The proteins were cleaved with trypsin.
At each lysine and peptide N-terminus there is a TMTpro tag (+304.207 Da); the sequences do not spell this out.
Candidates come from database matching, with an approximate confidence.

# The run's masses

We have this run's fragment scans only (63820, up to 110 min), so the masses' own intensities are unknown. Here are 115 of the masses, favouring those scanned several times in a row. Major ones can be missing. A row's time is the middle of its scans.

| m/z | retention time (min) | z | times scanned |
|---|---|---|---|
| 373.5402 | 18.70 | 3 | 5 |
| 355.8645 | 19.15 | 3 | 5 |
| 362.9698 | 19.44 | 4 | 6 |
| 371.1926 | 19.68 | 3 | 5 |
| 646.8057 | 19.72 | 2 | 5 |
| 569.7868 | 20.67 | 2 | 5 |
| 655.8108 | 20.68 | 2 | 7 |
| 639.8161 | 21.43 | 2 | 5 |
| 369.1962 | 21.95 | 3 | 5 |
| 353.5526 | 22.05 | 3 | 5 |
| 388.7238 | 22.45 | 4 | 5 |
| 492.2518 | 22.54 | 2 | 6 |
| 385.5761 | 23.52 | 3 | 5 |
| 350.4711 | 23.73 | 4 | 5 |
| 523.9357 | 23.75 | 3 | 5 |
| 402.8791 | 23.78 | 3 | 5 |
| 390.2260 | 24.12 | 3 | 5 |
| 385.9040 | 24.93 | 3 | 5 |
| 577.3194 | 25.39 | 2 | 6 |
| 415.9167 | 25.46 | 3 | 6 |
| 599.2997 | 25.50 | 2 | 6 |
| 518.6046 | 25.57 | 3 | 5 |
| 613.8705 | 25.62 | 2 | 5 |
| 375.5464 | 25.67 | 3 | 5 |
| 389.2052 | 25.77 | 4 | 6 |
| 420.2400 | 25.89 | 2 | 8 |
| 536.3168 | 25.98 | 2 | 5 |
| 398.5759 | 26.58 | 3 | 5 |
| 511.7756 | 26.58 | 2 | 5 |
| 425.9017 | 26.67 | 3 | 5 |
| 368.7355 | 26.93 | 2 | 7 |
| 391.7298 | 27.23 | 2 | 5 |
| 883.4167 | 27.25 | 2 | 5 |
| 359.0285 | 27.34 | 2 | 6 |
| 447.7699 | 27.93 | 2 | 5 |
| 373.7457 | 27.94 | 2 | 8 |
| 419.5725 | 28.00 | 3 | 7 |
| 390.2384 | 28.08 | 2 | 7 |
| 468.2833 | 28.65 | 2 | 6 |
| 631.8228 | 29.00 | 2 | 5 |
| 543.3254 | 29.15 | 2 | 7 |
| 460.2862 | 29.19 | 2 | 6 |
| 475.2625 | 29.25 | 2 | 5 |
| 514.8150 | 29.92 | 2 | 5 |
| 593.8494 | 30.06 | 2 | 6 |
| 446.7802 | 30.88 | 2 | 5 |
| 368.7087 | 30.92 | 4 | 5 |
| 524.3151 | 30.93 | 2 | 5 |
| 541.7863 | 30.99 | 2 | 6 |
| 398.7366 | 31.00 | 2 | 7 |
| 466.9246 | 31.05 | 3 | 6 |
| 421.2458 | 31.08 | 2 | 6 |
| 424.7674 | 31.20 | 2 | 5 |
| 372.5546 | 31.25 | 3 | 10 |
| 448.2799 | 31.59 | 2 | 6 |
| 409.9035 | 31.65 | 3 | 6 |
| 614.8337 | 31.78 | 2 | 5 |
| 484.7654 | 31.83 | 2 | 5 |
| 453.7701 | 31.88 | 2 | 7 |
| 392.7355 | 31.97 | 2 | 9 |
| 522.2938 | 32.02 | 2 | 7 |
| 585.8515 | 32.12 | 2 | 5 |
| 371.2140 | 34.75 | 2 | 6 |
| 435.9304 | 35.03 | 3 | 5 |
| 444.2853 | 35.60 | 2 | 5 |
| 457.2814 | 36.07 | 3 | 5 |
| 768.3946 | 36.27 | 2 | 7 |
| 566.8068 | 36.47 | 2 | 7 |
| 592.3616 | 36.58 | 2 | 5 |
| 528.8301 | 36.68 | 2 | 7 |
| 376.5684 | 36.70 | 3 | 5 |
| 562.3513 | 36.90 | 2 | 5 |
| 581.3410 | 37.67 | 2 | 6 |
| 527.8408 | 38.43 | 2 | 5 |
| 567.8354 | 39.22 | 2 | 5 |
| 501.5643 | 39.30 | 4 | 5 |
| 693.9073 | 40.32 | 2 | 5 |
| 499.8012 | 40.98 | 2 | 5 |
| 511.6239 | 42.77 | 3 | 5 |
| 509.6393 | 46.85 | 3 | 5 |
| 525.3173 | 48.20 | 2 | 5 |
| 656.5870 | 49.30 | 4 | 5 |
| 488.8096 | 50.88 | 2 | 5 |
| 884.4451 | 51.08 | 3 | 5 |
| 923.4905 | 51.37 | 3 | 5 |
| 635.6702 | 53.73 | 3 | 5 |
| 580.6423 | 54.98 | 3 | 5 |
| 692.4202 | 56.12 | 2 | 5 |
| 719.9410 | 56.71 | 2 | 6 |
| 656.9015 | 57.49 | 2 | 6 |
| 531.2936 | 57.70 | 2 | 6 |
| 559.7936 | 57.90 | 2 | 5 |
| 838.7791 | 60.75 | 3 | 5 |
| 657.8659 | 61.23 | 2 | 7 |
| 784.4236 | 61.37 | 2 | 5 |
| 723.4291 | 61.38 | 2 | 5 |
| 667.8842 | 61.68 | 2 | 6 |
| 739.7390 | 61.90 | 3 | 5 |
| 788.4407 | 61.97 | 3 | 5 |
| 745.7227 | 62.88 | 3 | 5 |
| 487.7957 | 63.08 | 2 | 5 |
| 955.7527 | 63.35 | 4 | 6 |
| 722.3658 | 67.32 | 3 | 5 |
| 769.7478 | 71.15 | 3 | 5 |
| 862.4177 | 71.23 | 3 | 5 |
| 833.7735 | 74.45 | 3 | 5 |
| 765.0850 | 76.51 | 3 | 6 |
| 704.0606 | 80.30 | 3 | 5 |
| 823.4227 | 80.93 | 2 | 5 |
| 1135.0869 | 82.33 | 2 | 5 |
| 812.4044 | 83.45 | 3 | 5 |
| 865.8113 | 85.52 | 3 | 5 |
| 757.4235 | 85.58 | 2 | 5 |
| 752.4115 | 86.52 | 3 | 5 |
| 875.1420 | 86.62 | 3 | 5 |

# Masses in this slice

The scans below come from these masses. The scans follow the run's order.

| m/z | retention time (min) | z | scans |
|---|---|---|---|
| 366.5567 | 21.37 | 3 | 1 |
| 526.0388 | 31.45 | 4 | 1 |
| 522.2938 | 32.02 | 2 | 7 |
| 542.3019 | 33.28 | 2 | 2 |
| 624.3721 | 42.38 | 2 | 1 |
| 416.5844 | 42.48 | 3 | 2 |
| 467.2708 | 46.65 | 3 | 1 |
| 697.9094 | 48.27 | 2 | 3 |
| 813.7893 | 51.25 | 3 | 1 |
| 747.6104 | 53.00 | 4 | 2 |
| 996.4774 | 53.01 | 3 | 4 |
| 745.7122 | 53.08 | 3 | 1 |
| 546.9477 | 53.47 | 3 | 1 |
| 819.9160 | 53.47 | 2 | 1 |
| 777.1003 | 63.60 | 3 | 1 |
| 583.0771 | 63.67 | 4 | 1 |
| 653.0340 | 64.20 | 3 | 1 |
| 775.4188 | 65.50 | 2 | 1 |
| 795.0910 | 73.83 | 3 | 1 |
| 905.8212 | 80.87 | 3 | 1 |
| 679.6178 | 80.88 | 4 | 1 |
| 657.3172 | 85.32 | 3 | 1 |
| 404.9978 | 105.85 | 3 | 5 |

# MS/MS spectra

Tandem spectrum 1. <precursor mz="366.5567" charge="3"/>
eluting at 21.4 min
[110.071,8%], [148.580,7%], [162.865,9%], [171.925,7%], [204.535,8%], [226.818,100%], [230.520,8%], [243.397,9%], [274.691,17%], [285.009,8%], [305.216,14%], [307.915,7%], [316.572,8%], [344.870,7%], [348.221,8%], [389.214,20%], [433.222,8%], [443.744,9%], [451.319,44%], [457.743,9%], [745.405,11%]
Matched peaks: -
Putative peptide: unidentified

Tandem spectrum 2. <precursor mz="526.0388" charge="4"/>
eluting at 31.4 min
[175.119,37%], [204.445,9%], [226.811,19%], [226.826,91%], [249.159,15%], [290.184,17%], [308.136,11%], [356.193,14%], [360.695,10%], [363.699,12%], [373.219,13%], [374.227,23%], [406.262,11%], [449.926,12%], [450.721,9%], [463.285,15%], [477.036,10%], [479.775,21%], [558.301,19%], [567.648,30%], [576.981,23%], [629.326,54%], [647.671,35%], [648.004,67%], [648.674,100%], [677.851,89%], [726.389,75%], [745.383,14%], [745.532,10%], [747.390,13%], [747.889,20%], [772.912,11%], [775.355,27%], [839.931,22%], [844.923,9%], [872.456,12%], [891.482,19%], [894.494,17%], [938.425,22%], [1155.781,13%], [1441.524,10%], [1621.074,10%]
Matched peaks:
ion	m/z
y1	175.119
y3-NH3	356.193
y8(2+)	363.699
y3	373.219
b4(2+)	374.227
b1	406.262
b2	463.285
b7(2+)	479.775
y6	558.301
b15(3+)	576.981
y14(2+)	677.851
y8	726.389
y15-NH3(2+)	747.390
y15-NH3(2+) isotope	747.889
y17-NH3(2+)	839.931
Putative peptide: TGQRPGGFNRPAGGAPTR
Assignment confidence: firm

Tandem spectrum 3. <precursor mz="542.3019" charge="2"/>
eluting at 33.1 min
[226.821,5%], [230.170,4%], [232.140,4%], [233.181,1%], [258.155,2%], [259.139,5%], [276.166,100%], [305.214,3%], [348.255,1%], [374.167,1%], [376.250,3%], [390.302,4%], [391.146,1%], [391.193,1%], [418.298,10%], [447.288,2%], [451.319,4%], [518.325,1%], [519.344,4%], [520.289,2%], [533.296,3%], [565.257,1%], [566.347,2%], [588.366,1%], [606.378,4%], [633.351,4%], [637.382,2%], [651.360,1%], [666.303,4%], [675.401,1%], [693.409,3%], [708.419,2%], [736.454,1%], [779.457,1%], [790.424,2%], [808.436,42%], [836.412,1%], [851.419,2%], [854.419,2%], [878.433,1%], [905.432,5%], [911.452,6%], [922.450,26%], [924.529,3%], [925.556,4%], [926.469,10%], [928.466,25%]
Matched peaks:
ion	m/z
y2-H2O	258.155
y2-NH3	259.139
y2	276.166
whole tag	305.214
y3-NH3	374.167
a1	390.302
TSSD internal	391.146
y3	391.193
b1	418.298
b2	519.344
prec-H2O(2+)	533.296
y5	565.257
b3-H2O	588.366
b3	606.378
y6	666.303
b4-H2O	675.401
b4	693.409
b5-H2O	790.424
b5	808.436
Putative peptide: LTSSDTR
Assignment confidence: good

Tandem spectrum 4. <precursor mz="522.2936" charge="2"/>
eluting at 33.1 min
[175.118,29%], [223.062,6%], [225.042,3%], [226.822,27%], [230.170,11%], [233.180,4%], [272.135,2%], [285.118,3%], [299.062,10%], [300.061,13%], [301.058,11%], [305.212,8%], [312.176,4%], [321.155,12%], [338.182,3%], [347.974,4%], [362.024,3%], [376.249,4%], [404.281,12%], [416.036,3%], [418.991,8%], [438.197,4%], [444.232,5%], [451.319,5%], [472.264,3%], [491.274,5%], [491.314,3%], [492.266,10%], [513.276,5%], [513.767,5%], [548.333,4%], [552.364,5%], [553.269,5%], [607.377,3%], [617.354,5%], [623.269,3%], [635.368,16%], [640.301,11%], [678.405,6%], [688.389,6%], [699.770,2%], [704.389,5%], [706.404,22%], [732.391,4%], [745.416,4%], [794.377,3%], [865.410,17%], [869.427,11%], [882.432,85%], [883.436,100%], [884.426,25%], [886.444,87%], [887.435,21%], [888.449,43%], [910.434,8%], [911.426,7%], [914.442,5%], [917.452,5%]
Matched peaks:
ion	m/z
y1	175.118
whole tag	305.212
y2-NH3	321.155
y2	338.182
b1	404.281
b2	491.314
b3	548.333
y5	553.269
b4-H2O	617.354
b4	635.368
y6	640.301
a5	678.405
b5-H2O	688.389
b5	706.404
Putative peptide: VSGSAYR
Assignment confidence: firm

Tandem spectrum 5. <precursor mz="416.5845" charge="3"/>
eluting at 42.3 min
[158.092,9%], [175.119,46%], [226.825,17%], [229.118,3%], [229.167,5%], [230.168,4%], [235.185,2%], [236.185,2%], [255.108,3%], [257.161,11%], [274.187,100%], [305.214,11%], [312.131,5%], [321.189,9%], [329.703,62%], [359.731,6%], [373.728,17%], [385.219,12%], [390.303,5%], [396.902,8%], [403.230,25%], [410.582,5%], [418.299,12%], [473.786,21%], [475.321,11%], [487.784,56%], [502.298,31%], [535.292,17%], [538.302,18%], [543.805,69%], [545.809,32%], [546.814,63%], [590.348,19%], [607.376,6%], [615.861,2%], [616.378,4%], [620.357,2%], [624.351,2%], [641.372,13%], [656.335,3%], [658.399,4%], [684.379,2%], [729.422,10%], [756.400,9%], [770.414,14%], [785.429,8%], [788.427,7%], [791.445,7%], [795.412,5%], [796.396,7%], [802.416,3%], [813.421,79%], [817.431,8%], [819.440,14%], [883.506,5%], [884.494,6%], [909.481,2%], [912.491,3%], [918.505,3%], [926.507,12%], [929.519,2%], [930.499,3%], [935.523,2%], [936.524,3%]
Matched peaks:
ion	m/z
y1-NH3	158.092
y1	175.119
VE internal	229.118
y2-NH3	257.161
y2	274.187
whole tag	305.214
y5-NH3(2+)	321.189
y5(2+)	329.703
b4(2+)	373.728
y3-H2O	385.219
a1	390.303
y3	403.230
prec-H2O(3+)	410.582
b1	418.299
b2	475.321
b6(2+)	487.784
y4	502.298
b3	590.348
y5-NH3	641.372
y5	658.399
b4-NH3	729.422
y6-NH3	756.400
y7-NH3	813.421
Putative peptide: LGDRVEVR
Assignment confidence: firm

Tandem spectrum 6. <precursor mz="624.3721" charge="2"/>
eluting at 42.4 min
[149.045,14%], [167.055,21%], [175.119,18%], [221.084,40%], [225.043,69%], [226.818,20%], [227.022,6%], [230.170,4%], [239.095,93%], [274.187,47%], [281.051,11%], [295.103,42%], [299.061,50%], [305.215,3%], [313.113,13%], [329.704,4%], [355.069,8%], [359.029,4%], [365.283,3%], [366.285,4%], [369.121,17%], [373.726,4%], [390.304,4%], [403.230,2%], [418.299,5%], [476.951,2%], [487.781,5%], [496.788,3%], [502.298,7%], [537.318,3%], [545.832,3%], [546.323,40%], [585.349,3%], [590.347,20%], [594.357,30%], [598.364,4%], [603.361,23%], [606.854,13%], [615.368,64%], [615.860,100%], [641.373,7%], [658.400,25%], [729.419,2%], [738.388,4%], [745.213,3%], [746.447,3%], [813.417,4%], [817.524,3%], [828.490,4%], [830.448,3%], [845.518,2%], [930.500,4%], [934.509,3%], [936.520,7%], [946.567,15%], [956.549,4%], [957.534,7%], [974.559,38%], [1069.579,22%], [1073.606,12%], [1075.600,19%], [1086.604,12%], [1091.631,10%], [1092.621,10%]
The same neutral mass as scan 5, at another charge and at about the same time. Recurring here: that scan's b4(2+), b6(2+), y1, y2, y3, y4, y5 and y5(2+).
Matched peaks:
ion	m/z
y1	175.119
y2	274.187
whole tag	305.215
y5(2+)	329.704
b4(2+)	373.726
a1	390.304
y3	403.230
b1	418.299
b6(2+)	487.781
y4	502.298
b7(2+)	537.318
b3	590.347
prec-H2O(2+)	615.368
prec-NH3(2+)	615.860
y5-NH3	641.373
y5	658.400
b4-NH3	729.419
b4	746.447
y7-NH3	813.417
a5	817.524
b5-NH3	828.490
y7	830.448
b5	845.518
a6	946.567
b6-H2O	956.549
b6-NH3	957.534
b6	974.559
Putative peptide: LGDRVEVR
Assignment confidence: firm

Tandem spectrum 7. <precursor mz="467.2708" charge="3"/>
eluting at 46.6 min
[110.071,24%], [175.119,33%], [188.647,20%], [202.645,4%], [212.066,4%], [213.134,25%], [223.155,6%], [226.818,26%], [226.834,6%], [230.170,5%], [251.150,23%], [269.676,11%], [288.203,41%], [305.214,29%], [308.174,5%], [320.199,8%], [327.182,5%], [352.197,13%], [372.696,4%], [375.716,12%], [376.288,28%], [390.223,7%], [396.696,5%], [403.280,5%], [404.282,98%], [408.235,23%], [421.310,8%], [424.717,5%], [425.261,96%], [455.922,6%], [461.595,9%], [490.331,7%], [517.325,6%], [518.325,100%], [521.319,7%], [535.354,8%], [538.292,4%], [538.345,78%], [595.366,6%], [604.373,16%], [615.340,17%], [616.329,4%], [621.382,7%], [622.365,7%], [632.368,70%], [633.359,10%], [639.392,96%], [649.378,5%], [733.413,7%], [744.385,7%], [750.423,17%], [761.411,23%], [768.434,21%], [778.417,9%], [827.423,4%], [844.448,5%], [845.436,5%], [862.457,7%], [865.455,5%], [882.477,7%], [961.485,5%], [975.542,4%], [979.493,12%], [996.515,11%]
Matched peaks:
ion	m/z
immonium H	110.071
y1	175.119
y3(2+)	213.134
LH-CO internal	223.155
LH internal	251.150
y4(2+)	269.676
y2	288.203
whole tag	305.214
y5(2+)	320.199
TLH internal	352.197
y6-H2O(2+)	375.716
a1	376.288
b1	404.282
y3-NH3	408.235
y3	425.261
prec-NH3(3+)	461.595
a2	490.331
b2	518.325
y4-NH3	521.319
y4	538.345
a3	604.373
b3-NH3	615.340
y5-H2O	621.382
y5-NH3	622.365
b3	632.368
y5	639.392
a4	733.413
b4-NH3	744.385
y6-H2O	750.423
b4	761.411
y6	768.434
b5-H2O	844.448
b5-NH3	845.436
b5	862.457
y7-NH3	865.455
y7	882.477
b6	975.542
y8-NH3	979.493
y8	996.515
Putative peptide: VNNETLHLR
Assignment confidence: firm

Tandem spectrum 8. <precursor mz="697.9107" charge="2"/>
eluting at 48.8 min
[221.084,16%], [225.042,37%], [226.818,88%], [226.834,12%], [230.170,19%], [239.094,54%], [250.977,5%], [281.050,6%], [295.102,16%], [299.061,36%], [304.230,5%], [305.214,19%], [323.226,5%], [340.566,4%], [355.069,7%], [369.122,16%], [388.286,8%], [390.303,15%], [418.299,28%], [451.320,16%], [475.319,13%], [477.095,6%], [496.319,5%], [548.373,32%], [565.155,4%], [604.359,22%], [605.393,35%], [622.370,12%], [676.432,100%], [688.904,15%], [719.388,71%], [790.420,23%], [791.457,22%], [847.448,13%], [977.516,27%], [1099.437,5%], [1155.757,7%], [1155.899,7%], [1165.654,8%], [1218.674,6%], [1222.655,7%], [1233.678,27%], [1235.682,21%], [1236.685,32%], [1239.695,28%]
Matched peaks:
ion	m/z
whole tag	305.214
a1	390.303
b1	418.299
y1	451.320
b2	475.319
y2	548.373
b3	604.359
y3	605.393
y4	676.432
prec-H2O(2+)	688.904
b4	719.388
b5	790.420
y5	791.457
b6	847.448
y7	977.516
Putative peptide: LGEN[Deamidated]AGPK
Assignment confidence: firm

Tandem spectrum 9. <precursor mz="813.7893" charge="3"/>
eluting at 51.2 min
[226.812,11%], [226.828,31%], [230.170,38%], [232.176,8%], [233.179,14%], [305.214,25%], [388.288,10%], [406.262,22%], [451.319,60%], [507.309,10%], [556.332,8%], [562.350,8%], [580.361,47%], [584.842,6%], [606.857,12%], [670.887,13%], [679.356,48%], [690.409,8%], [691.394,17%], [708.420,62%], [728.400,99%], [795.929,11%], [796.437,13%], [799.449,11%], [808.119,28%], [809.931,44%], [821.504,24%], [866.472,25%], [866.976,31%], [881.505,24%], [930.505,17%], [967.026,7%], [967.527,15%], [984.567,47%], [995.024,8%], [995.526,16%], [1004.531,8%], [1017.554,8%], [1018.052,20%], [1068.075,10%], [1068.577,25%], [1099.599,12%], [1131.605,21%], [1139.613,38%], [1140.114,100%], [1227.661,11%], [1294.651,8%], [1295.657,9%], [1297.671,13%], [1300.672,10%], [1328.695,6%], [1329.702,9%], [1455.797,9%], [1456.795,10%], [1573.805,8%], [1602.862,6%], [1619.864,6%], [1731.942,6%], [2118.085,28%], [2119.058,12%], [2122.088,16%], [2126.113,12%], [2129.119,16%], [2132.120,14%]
Matched peaks:
ion	m/z
whole tag	305.214
b1	406.262
y1	451.319
b2	507.309
b5(2+)	556.332
y2-H2O	562.350
y2	580.361
b6(2+)	606.857
b7(2+)	670.887
b4	679.356
y3-H2O	690.409
y3-NH3	691.394
y3	708.420
b8(2+)	728.400
prec-NH3(3+)	808.119
b9(2+)	809.931
y4	821.504
b10(2+)	866.472
b10(2+) isotope	866.976
b11(2+)	930.505
y11(2+)	967.026
y11(2+) isotope	967.527
y5	984.567
b12(2+)	995.024
b12(2+) isotope	995.526
y12(2+)	1017.554
y6	1099.599
y7	1227.661
y8	1328.695
b8	1455.797
b8 isotope	1456.795
b10	1731.942
Putative peptide: TTGDKTQDYIQEK
Assignment confidence: firm

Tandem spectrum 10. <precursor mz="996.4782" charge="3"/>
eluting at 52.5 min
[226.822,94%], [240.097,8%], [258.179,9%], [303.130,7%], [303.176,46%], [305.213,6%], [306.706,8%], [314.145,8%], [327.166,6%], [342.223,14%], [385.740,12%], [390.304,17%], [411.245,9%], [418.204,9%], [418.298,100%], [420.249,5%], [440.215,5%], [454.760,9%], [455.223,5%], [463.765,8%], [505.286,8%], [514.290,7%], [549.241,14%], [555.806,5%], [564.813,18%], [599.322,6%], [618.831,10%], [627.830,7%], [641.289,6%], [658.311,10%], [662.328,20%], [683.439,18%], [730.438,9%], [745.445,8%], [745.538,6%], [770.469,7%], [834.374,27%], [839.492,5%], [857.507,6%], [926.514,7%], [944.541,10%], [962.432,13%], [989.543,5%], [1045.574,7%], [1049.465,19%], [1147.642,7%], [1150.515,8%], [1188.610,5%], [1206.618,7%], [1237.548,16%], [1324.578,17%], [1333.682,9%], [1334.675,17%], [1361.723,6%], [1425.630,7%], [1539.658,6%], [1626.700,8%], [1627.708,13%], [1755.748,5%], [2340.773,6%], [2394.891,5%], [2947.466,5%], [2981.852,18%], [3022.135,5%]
Matched peaks:
ion	m/z
SNT internal	303.130
y2	303.176
whole tag	305.213
a1	390.304
y3	418.204
b1	418.298
PPASS internal	440.215
y4	549.241
y5	662.328
b4	683.439
b5	770.469
y7	834.374
b6-H2O	839.492
b6	857.507
b7-H2O	926.514
b7	944.541
y8	962.432
b8	1045.574
y9	1049.465
y10	1150.515
y11	1237.548
y12	1324.578
b12	1361.723
y13	1425.630
y14	1539.658
y15	1626.700
y15 isotope	1627.708
Putative peptide: LPPASSSTTSGASNTSSTSQGDIMDQR
Assignment confidence: firm

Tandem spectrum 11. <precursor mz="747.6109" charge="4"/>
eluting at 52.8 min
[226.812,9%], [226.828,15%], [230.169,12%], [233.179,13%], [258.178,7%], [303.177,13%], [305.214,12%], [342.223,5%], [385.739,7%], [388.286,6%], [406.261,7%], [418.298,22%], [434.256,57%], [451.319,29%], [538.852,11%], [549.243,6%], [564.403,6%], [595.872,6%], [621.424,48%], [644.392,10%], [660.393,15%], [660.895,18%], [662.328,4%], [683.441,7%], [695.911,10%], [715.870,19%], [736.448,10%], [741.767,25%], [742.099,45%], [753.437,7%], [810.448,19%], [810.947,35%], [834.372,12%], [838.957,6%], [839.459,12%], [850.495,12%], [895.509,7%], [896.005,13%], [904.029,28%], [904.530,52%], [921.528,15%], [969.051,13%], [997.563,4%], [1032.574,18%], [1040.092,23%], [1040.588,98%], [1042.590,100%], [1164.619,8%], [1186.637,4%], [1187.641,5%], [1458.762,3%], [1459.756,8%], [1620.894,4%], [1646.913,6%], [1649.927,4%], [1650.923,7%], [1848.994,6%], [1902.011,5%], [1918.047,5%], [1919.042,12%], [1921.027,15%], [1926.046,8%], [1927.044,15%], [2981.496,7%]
The same neutral mass as scan 10, in a different charge state and at about the same time. Recurring here: that scan's b1, b4, y2, y4, y5 and y7.
Matched peaks:
ion	m/z
y2	303.177
whole tag	305.214
b1	418.298
y4	549.243
y5	662.328
b4	683.441
y7	834.372
Putative peptide: LPPASSSTTSGASNTSSTSQGDIMDQR
Assignment confidence: tentative

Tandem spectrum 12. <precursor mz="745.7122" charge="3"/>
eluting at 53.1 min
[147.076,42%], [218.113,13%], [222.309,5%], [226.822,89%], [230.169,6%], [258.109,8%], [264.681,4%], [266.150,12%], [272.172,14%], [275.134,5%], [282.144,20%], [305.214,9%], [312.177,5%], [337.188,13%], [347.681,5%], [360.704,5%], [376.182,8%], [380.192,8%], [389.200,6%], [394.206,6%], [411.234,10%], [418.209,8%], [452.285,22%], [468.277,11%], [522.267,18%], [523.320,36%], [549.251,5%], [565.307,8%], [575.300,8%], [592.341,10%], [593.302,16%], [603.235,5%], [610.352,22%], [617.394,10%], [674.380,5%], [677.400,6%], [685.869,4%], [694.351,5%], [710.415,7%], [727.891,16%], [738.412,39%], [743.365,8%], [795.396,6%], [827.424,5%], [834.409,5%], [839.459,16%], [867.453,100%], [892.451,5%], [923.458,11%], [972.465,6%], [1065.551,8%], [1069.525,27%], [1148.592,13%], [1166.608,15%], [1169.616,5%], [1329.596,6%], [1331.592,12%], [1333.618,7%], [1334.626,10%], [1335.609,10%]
Matched peaks:
ion	m/z
y1	147.076
y2	218.113
y3-NH3	258.109
PPA internal	266.150
y3	275.134
whole tag	305.214
PPAA internal	337.188
y4	376.182
PPAAG internal	394.206
b1	452.285
PPAAGQ internal	522.267
b2	523.320
b3-H2O	592.341
b3	610.352
a4	710.415
b4	738.412
a5	839.459
b5	867.453
y11	972.465
b7	1065.551
y12	1069.525
b8-H2O	1148.592
b8	1166.608
Putative peptide: FASQEPTTPPAAGQATTGAQ
Assignment confidence: firm

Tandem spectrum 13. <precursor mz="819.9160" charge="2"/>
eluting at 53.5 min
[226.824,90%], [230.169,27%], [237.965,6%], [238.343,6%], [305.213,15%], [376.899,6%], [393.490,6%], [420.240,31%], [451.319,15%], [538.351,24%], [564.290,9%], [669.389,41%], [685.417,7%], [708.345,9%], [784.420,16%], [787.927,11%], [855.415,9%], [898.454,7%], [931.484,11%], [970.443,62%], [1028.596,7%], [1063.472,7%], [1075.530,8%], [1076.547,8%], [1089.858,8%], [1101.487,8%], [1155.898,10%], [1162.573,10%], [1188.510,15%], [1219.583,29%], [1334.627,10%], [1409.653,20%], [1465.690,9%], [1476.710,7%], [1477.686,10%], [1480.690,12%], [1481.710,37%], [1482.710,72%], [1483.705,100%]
Matched peaks:
ion	m/z
whole tag	305.213
b1	420.240
y1	451.319
y2	538.351
b3	564.290
y3	669.389
b5	708.345
y4	784.420
b6	855.415
y5	931.484
b7	970.443
y7	1075.530
b8	1101.487
y8	1162.573
b9	1188.510
y9	1219.583
Putative peptide: DGSGSFDMSK
Assignment confidence: firm

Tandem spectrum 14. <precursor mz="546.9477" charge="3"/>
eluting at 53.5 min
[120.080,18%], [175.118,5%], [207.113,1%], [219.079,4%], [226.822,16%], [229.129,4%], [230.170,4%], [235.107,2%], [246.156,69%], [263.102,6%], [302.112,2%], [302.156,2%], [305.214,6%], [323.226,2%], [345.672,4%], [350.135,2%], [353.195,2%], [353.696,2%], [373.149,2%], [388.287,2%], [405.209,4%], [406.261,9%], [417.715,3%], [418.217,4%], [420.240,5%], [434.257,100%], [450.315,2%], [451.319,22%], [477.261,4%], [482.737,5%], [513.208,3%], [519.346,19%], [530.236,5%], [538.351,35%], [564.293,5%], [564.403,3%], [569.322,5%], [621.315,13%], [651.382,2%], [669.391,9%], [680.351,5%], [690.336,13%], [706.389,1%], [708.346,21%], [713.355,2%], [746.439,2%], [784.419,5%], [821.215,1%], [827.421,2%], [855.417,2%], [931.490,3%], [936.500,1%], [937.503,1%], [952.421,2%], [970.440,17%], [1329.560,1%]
Same neutral mass as scan 13, in a different charge state and at about the same time. Shared peaks include scan 13's b5, b6, b7, y1, y2, y3, y4 and y5.
Matched peaks:
ion	m/z
immonium F	120.080
whole tag	305.214
SFD internal	350.135
b1	420.240
y1	451.319
b2	477.261
y2	538.351
b3	564.293
b4	621.315
y3-H2O	651.382
y3	669.391
a5	680.351
b5-H2O	690.336
b5	708.346
y4	784.419
a6	827.421
b6	855.417
y5	931.490
b7	970.440
Putative peptide: DGSGSFDMSK
Assignment confidence: firm

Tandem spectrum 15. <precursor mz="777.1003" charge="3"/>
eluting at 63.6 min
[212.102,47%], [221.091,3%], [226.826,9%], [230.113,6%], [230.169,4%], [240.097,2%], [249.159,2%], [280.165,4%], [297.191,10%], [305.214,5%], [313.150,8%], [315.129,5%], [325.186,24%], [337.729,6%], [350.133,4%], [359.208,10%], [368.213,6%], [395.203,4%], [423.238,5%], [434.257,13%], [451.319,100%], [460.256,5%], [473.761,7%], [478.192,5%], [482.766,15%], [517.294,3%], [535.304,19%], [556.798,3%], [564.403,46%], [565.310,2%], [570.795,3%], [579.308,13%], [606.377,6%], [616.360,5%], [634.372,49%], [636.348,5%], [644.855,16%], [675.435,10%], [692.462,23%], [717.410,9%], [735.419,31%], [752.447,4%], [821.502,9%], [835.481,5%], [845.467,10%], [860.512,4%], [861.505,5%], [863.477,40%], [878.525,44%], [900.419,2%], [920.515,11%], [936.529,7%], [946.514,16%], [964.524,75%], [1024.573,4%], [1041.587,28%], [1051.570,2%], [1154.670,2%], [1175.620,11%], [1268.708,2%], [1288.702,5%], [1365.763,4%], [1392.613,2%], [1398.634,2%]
Matched peaks:
ion	m/z
PN internal	212.102
YG internal	221.091
TQ internal	230.113
whole tag	305.214
TPN internal	313.150
GEQ internal	315.129
PNI internal	325.186
YGE internal	350.133
b1	434.257
y1	451.319
YGEQ internal	478.192
b2-H2O	517.294
b2	535.304
y2	564.403
a3	606.377
b3-H2O	616.360
b3	634.372
y3-NH3	675.435
y3	692.462
b4-H2O	717.410
b4	735.419
y4	821.502
a5	835.481
b5-H2O	845.467
y5-H2O	860.512
y5-NH3	861.505
b5	863.477
y5	878.525
a6	936.529
b6-H2O	946.514
b6	964.524
y6	1041.587
y7	1154.670
b8	1175.620
y8	1268.708
b9	1288.702
y9	1365.763
Putative peptide: ETVTQTPNIYGEQIK
Assignment confidence: firm

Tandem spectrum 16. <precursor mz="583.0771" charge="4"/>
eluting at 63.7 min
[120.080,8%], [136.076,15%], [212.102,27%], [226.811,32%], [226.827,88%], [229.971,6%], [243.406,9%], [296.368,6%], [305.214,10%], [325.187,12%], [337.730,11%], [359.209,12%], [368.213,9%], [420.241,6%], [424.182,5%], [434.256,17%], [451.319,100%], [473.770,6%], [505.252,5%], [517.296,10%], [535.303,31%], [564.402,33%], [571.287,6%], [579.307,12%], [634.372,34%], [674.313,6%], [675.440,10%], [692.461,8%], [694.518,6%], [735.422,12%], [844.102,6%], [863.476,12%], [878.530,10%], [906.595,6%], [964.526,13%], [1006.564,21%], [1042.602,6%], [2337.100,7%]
The same neutral mass as scan 15, at another charge and at about the same time. Recurring here: that scan's b3, b4, b5, b6, y1, y2, y3 and y5.
Matched peaks:
ion	m/z
immonium Y	136.076
PN internal	212.102
whole tag	305.214
PNI internal	325.187
b1	434.256
y1	451.319
b2-H2O	517.296
b2	535.303
y2	564.402
b3	634.372
PNIYGE internal	674.313
y3-NH3	675.440
y3	692.461
b4	735.422
b5	863.476
y5	878.530
b6	964.526
Putative peptide: ETVTQTPNIYGEQIK
Assignment confidence: firm

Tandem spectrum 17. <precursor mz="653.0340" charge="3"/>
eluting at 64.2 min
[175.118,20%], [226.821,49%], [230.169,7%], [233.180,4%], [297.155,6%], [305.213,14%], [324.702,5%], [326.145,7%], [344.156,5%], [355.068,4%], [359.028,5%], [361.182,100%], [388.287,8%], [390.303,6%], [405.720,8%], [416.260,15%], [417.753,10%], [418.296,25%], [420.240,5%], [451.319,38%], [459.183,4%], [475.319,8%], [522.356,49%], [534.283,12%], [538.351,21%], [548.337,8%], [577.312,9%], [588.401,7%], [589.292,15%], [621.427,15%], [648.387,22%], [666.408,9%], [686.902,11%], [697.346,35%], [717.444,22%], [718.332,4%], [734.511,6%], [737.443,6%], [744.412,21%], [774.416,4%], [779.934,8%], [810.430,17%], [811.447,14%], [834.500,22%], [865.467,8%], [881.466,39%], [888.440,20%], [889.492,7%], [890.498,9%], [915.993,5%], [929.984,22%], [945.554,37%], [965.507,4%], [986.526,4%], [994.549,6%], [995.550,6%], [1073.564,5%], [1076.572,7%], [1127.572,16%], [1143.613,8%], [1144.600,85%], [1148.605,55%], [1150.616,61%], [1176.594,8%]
Matched peaks:
ion	m/z
PAQ internal	297.155
whole tag	305.213
y3-H2O(2+)	324.702
y5(2+)	417.753
b1	420.240
y1	451.319
b2	534.283
y2	538.351
y3	666.408
b3	697.346
y4	737.443
b4	810.430
y5	834.500
b5	881.466
b6	994.549
b6 isotope	995.550
Putative peptide: DNYLAIEPAQSK
Assignment confidence: firm

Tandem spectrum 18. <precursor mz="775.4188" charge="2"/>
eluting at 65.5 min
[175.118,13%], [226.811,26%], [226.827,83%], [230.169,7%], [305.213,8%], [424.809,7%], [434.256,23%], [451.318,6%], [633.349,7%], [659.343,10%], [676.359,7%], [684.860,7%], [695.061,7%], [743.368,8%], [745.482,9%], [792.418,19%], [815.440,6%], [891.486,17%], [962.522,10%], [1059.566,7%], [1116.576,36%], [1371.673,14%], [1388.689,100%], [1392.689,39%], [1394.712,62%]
Matched peaks:
ion	m/z
y1	175.118
whole tag	305.213
b1	434.256
y6	659.343
b5	792.418
y8	815.440
b6	891.486
b7	962.522
y11	1116.576
Putative peptide: EGPFGVAGLNER
Assignment confidence: firm

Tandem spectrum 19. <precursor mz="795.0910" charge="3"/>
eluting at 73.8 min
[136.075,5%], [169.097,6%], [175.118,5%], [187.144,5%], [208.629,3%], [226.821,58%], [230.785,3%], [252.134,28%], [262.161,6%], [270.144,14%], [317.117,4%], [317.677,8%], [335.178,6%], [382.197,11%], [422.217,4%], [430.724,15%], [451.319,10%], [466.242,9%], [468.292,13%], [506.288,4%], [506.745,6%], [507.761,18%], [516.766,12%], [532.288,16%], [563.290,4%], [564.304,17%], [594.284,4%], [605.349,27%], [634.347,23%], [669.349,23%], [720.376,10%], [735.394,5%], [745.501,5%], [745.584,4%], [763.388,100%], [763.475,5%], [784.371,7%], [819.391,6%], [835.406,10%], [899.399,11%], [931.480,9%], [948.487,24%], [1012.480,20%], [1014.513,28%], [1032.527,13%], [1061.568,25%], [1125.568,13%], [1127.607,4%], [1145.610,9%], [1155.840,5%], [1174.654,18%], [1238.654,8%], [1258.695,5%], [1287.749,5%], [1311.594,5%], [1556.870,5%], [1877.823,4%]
Matched peaks:
ion	m/z
PA internal	169.097
y1	175.118
PAT-H2O internal	252.134
PAT internal	270.144
y5(2+)	335.178
y4-CH4SO	468.292
b2	506.288
y8(2+)	506.745
y4	532.288
y9(2+)	563.290
y5-CH4SO	605.349
b3	634.347
y5	669.349
y6-CH4SO	720.376
a4	735.394
b4	763.388
y6	784.371
y7-CH4SO	835.406
y7	899.399
b6	931.480
y8-CH4SO	948.487
y8	1012.480
b7-H2O	1014.513
b7	1032.527
y9-CH4SO	1061.568
y9	1125.568
b8-H2O	1127.607
b8	1145.610
y10-CH4SO	1174.654
y10	1238.654
b9	1258.695
y14-CH4SO	1556.870
Putative peptide: SNQEPATILLIDDHPM[Oxidation]LR
Assignment confidence: firm

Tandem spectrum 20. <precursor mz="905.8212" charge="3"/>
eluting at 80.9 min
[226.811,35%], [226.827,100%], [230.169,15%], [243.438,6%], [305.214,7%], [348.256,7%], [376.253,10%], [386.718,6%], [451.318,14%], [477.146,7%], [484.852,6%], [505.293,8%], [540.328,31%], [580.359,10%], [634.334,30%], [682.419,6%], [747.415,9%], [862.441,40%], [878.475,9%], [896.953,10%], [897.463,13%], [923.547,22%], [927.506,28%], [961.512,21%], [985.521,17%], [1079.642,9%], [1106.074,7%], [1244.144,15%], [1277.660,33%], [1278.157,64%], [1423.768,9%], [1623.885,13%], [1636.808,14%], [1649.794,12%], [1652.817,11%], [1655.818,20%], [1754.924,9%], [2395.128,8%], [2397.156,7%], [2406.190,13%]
Matched peaks:
ion	m/z
whole tag	305.214
a1	348.256
b1	376.253
y1	451.318
b2	505.293
y6(2+)	540.328
y2	580.359
b3	634.334
b4	747.415
b5	862.441
b14(2+)	896.953
b14(2+) isotope	897.463
y5	923.547
y14(2+)	927.506
b6	961.512
y6	1079.642
y17(2+)	1106.074
y10	1423.768
y12	1623.885
b13	1636.808
y13	1754.924
Putative peptide: AEEIDVMSLSAADRPFVEK
Assignment confidence: firm

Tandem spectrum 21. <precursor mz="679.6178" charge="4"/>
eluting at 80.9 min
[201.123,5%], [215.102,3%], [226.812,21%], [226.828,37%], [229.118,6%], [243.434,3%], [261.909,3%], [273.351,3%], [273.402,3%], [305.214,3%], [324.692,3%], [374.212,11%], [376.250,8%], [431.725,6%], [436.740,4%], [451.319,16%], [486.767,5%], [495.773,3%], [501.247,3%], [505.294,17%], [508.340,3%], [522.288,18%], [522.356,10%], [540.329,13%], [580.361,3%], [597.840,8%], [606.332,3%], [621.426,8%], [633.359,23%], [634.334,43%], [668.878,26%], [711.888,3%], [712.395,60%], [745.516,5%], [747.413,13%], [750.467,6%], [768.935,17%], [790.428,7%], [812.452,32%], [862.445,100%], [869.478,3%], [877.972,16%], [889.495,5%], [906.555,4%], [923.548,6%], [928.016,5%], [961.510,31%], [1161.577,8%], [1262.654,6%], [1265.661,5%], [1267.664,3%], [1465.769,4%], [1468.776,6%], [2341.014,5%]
Same neutral mass as scan 20, at another charge and at about the same time. Shared peaks include that scan's b3, b4, b5, b6, y1, y2, y5 and y6(2+).
Matched peaks:
ion	m/z
SL internal	201.123
DV internal	215.102
ID internal	229.118
whole tag	305.214
b1	376.250
y1	451.319
b2	505.294
y6(2+)	540.329
y2	580.361
y7(2+)	597.840
y8(2+)	633.359
b3	634.334
y9(2+)	668.878
y10(2+)	712.395
b4	747.413
y11(2+)	768.935
y12(2+)	812.452
b5	862.445
y13(2+)	877.972
y5	923.548
b6	961.510
b8-H2O	1161.577
Putative peptide: AEEIDVMSLSAADRPFVEK
Assignment confidence: firm
Probably co-isolated: DIADAVTAAGVEVAK, charge 3, m/z 680.06; its peaks: y2 522.356, y3 621.426, y4 750.467, b5 790.428, b6 889.495, y6 906.555

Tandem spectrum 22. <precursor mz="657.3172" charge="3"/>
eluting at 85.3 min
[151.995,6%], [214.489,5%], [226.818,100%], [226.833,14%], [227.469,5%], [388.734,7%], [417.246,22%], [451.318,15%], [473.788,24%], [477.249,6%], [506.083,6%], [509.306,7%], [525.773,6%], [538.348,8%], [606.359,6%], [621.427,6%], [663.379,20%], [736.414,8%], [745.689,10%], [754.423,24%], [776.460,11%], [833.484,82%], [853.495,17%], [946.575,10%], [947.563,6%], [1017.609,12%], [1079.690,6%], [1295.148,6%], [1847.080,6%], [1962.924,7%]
Matched peaks: -
Putative peptide: unidentified

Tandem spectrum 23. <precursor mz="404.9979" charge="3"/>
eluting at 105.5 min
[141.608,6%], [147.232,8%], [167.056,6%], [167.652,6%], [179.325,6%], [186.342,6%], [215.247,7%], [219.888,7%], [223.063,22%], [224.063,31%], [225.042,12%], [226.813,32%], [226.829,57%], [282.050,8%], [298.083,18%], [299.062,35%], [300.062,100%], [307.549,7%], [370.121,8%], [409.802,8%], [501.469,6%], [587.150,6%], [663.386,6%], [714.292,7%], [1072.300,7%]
Matched peaks: -
Putative peptide: no confident match

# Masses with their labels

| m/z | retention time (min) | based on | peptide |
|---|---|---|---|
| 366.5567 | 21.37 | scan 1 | not assigned |
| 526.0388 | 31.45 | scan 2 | TGQRPGGFNRPAGGAPTR |
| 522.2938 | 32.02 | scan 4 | VSGSAYR |
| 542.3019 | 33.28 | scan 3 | LTSSDTR |
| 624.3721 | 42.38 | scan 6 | LGDRVEVR |
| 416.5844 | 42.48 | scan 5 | LGDRVEVR |
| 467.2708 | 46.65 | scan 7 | VNNETLHLR |
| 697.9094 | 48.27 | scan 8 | LGEN[Deamidated]AGPK |
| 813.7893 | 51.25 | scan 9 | TTGDKTQDYIQEK |
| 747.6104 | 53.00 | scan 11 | LPPASSSTTSGASNTSSTSQGDIMDQR (uncertain) |
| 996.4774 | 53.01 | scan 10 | LPPASSSTTSGASNTSSTSQGDIMDQR |
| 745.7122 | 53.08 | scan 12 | FASQEPTTPPAAGQATTGAQ |
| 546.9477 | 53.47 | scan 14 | DGSGSFDMSK |
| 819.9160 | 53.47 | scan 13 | DGSGSFDMSK |
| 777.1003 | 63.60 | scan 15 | ETVTQTPNIYGEQIK |
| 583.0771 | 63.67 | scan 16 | ETVTQTPNIYGEQIK |
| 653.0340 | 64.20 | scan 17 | DNYLAIEPAQSK |
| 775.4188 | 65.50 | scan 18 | EGPFGVAGLNER |
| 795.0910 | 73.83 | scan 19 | SNQEPATILLIDDHPM[Oxidation]LR |
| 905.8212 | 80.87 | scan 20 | AEEIDVMSLSAADRPFVEK |
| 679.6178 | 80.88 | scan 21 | AEEIDVMSLSAADRPFVEK |
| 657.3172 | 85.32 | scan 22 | not assigned |
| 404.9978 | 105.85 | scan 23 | not assigned |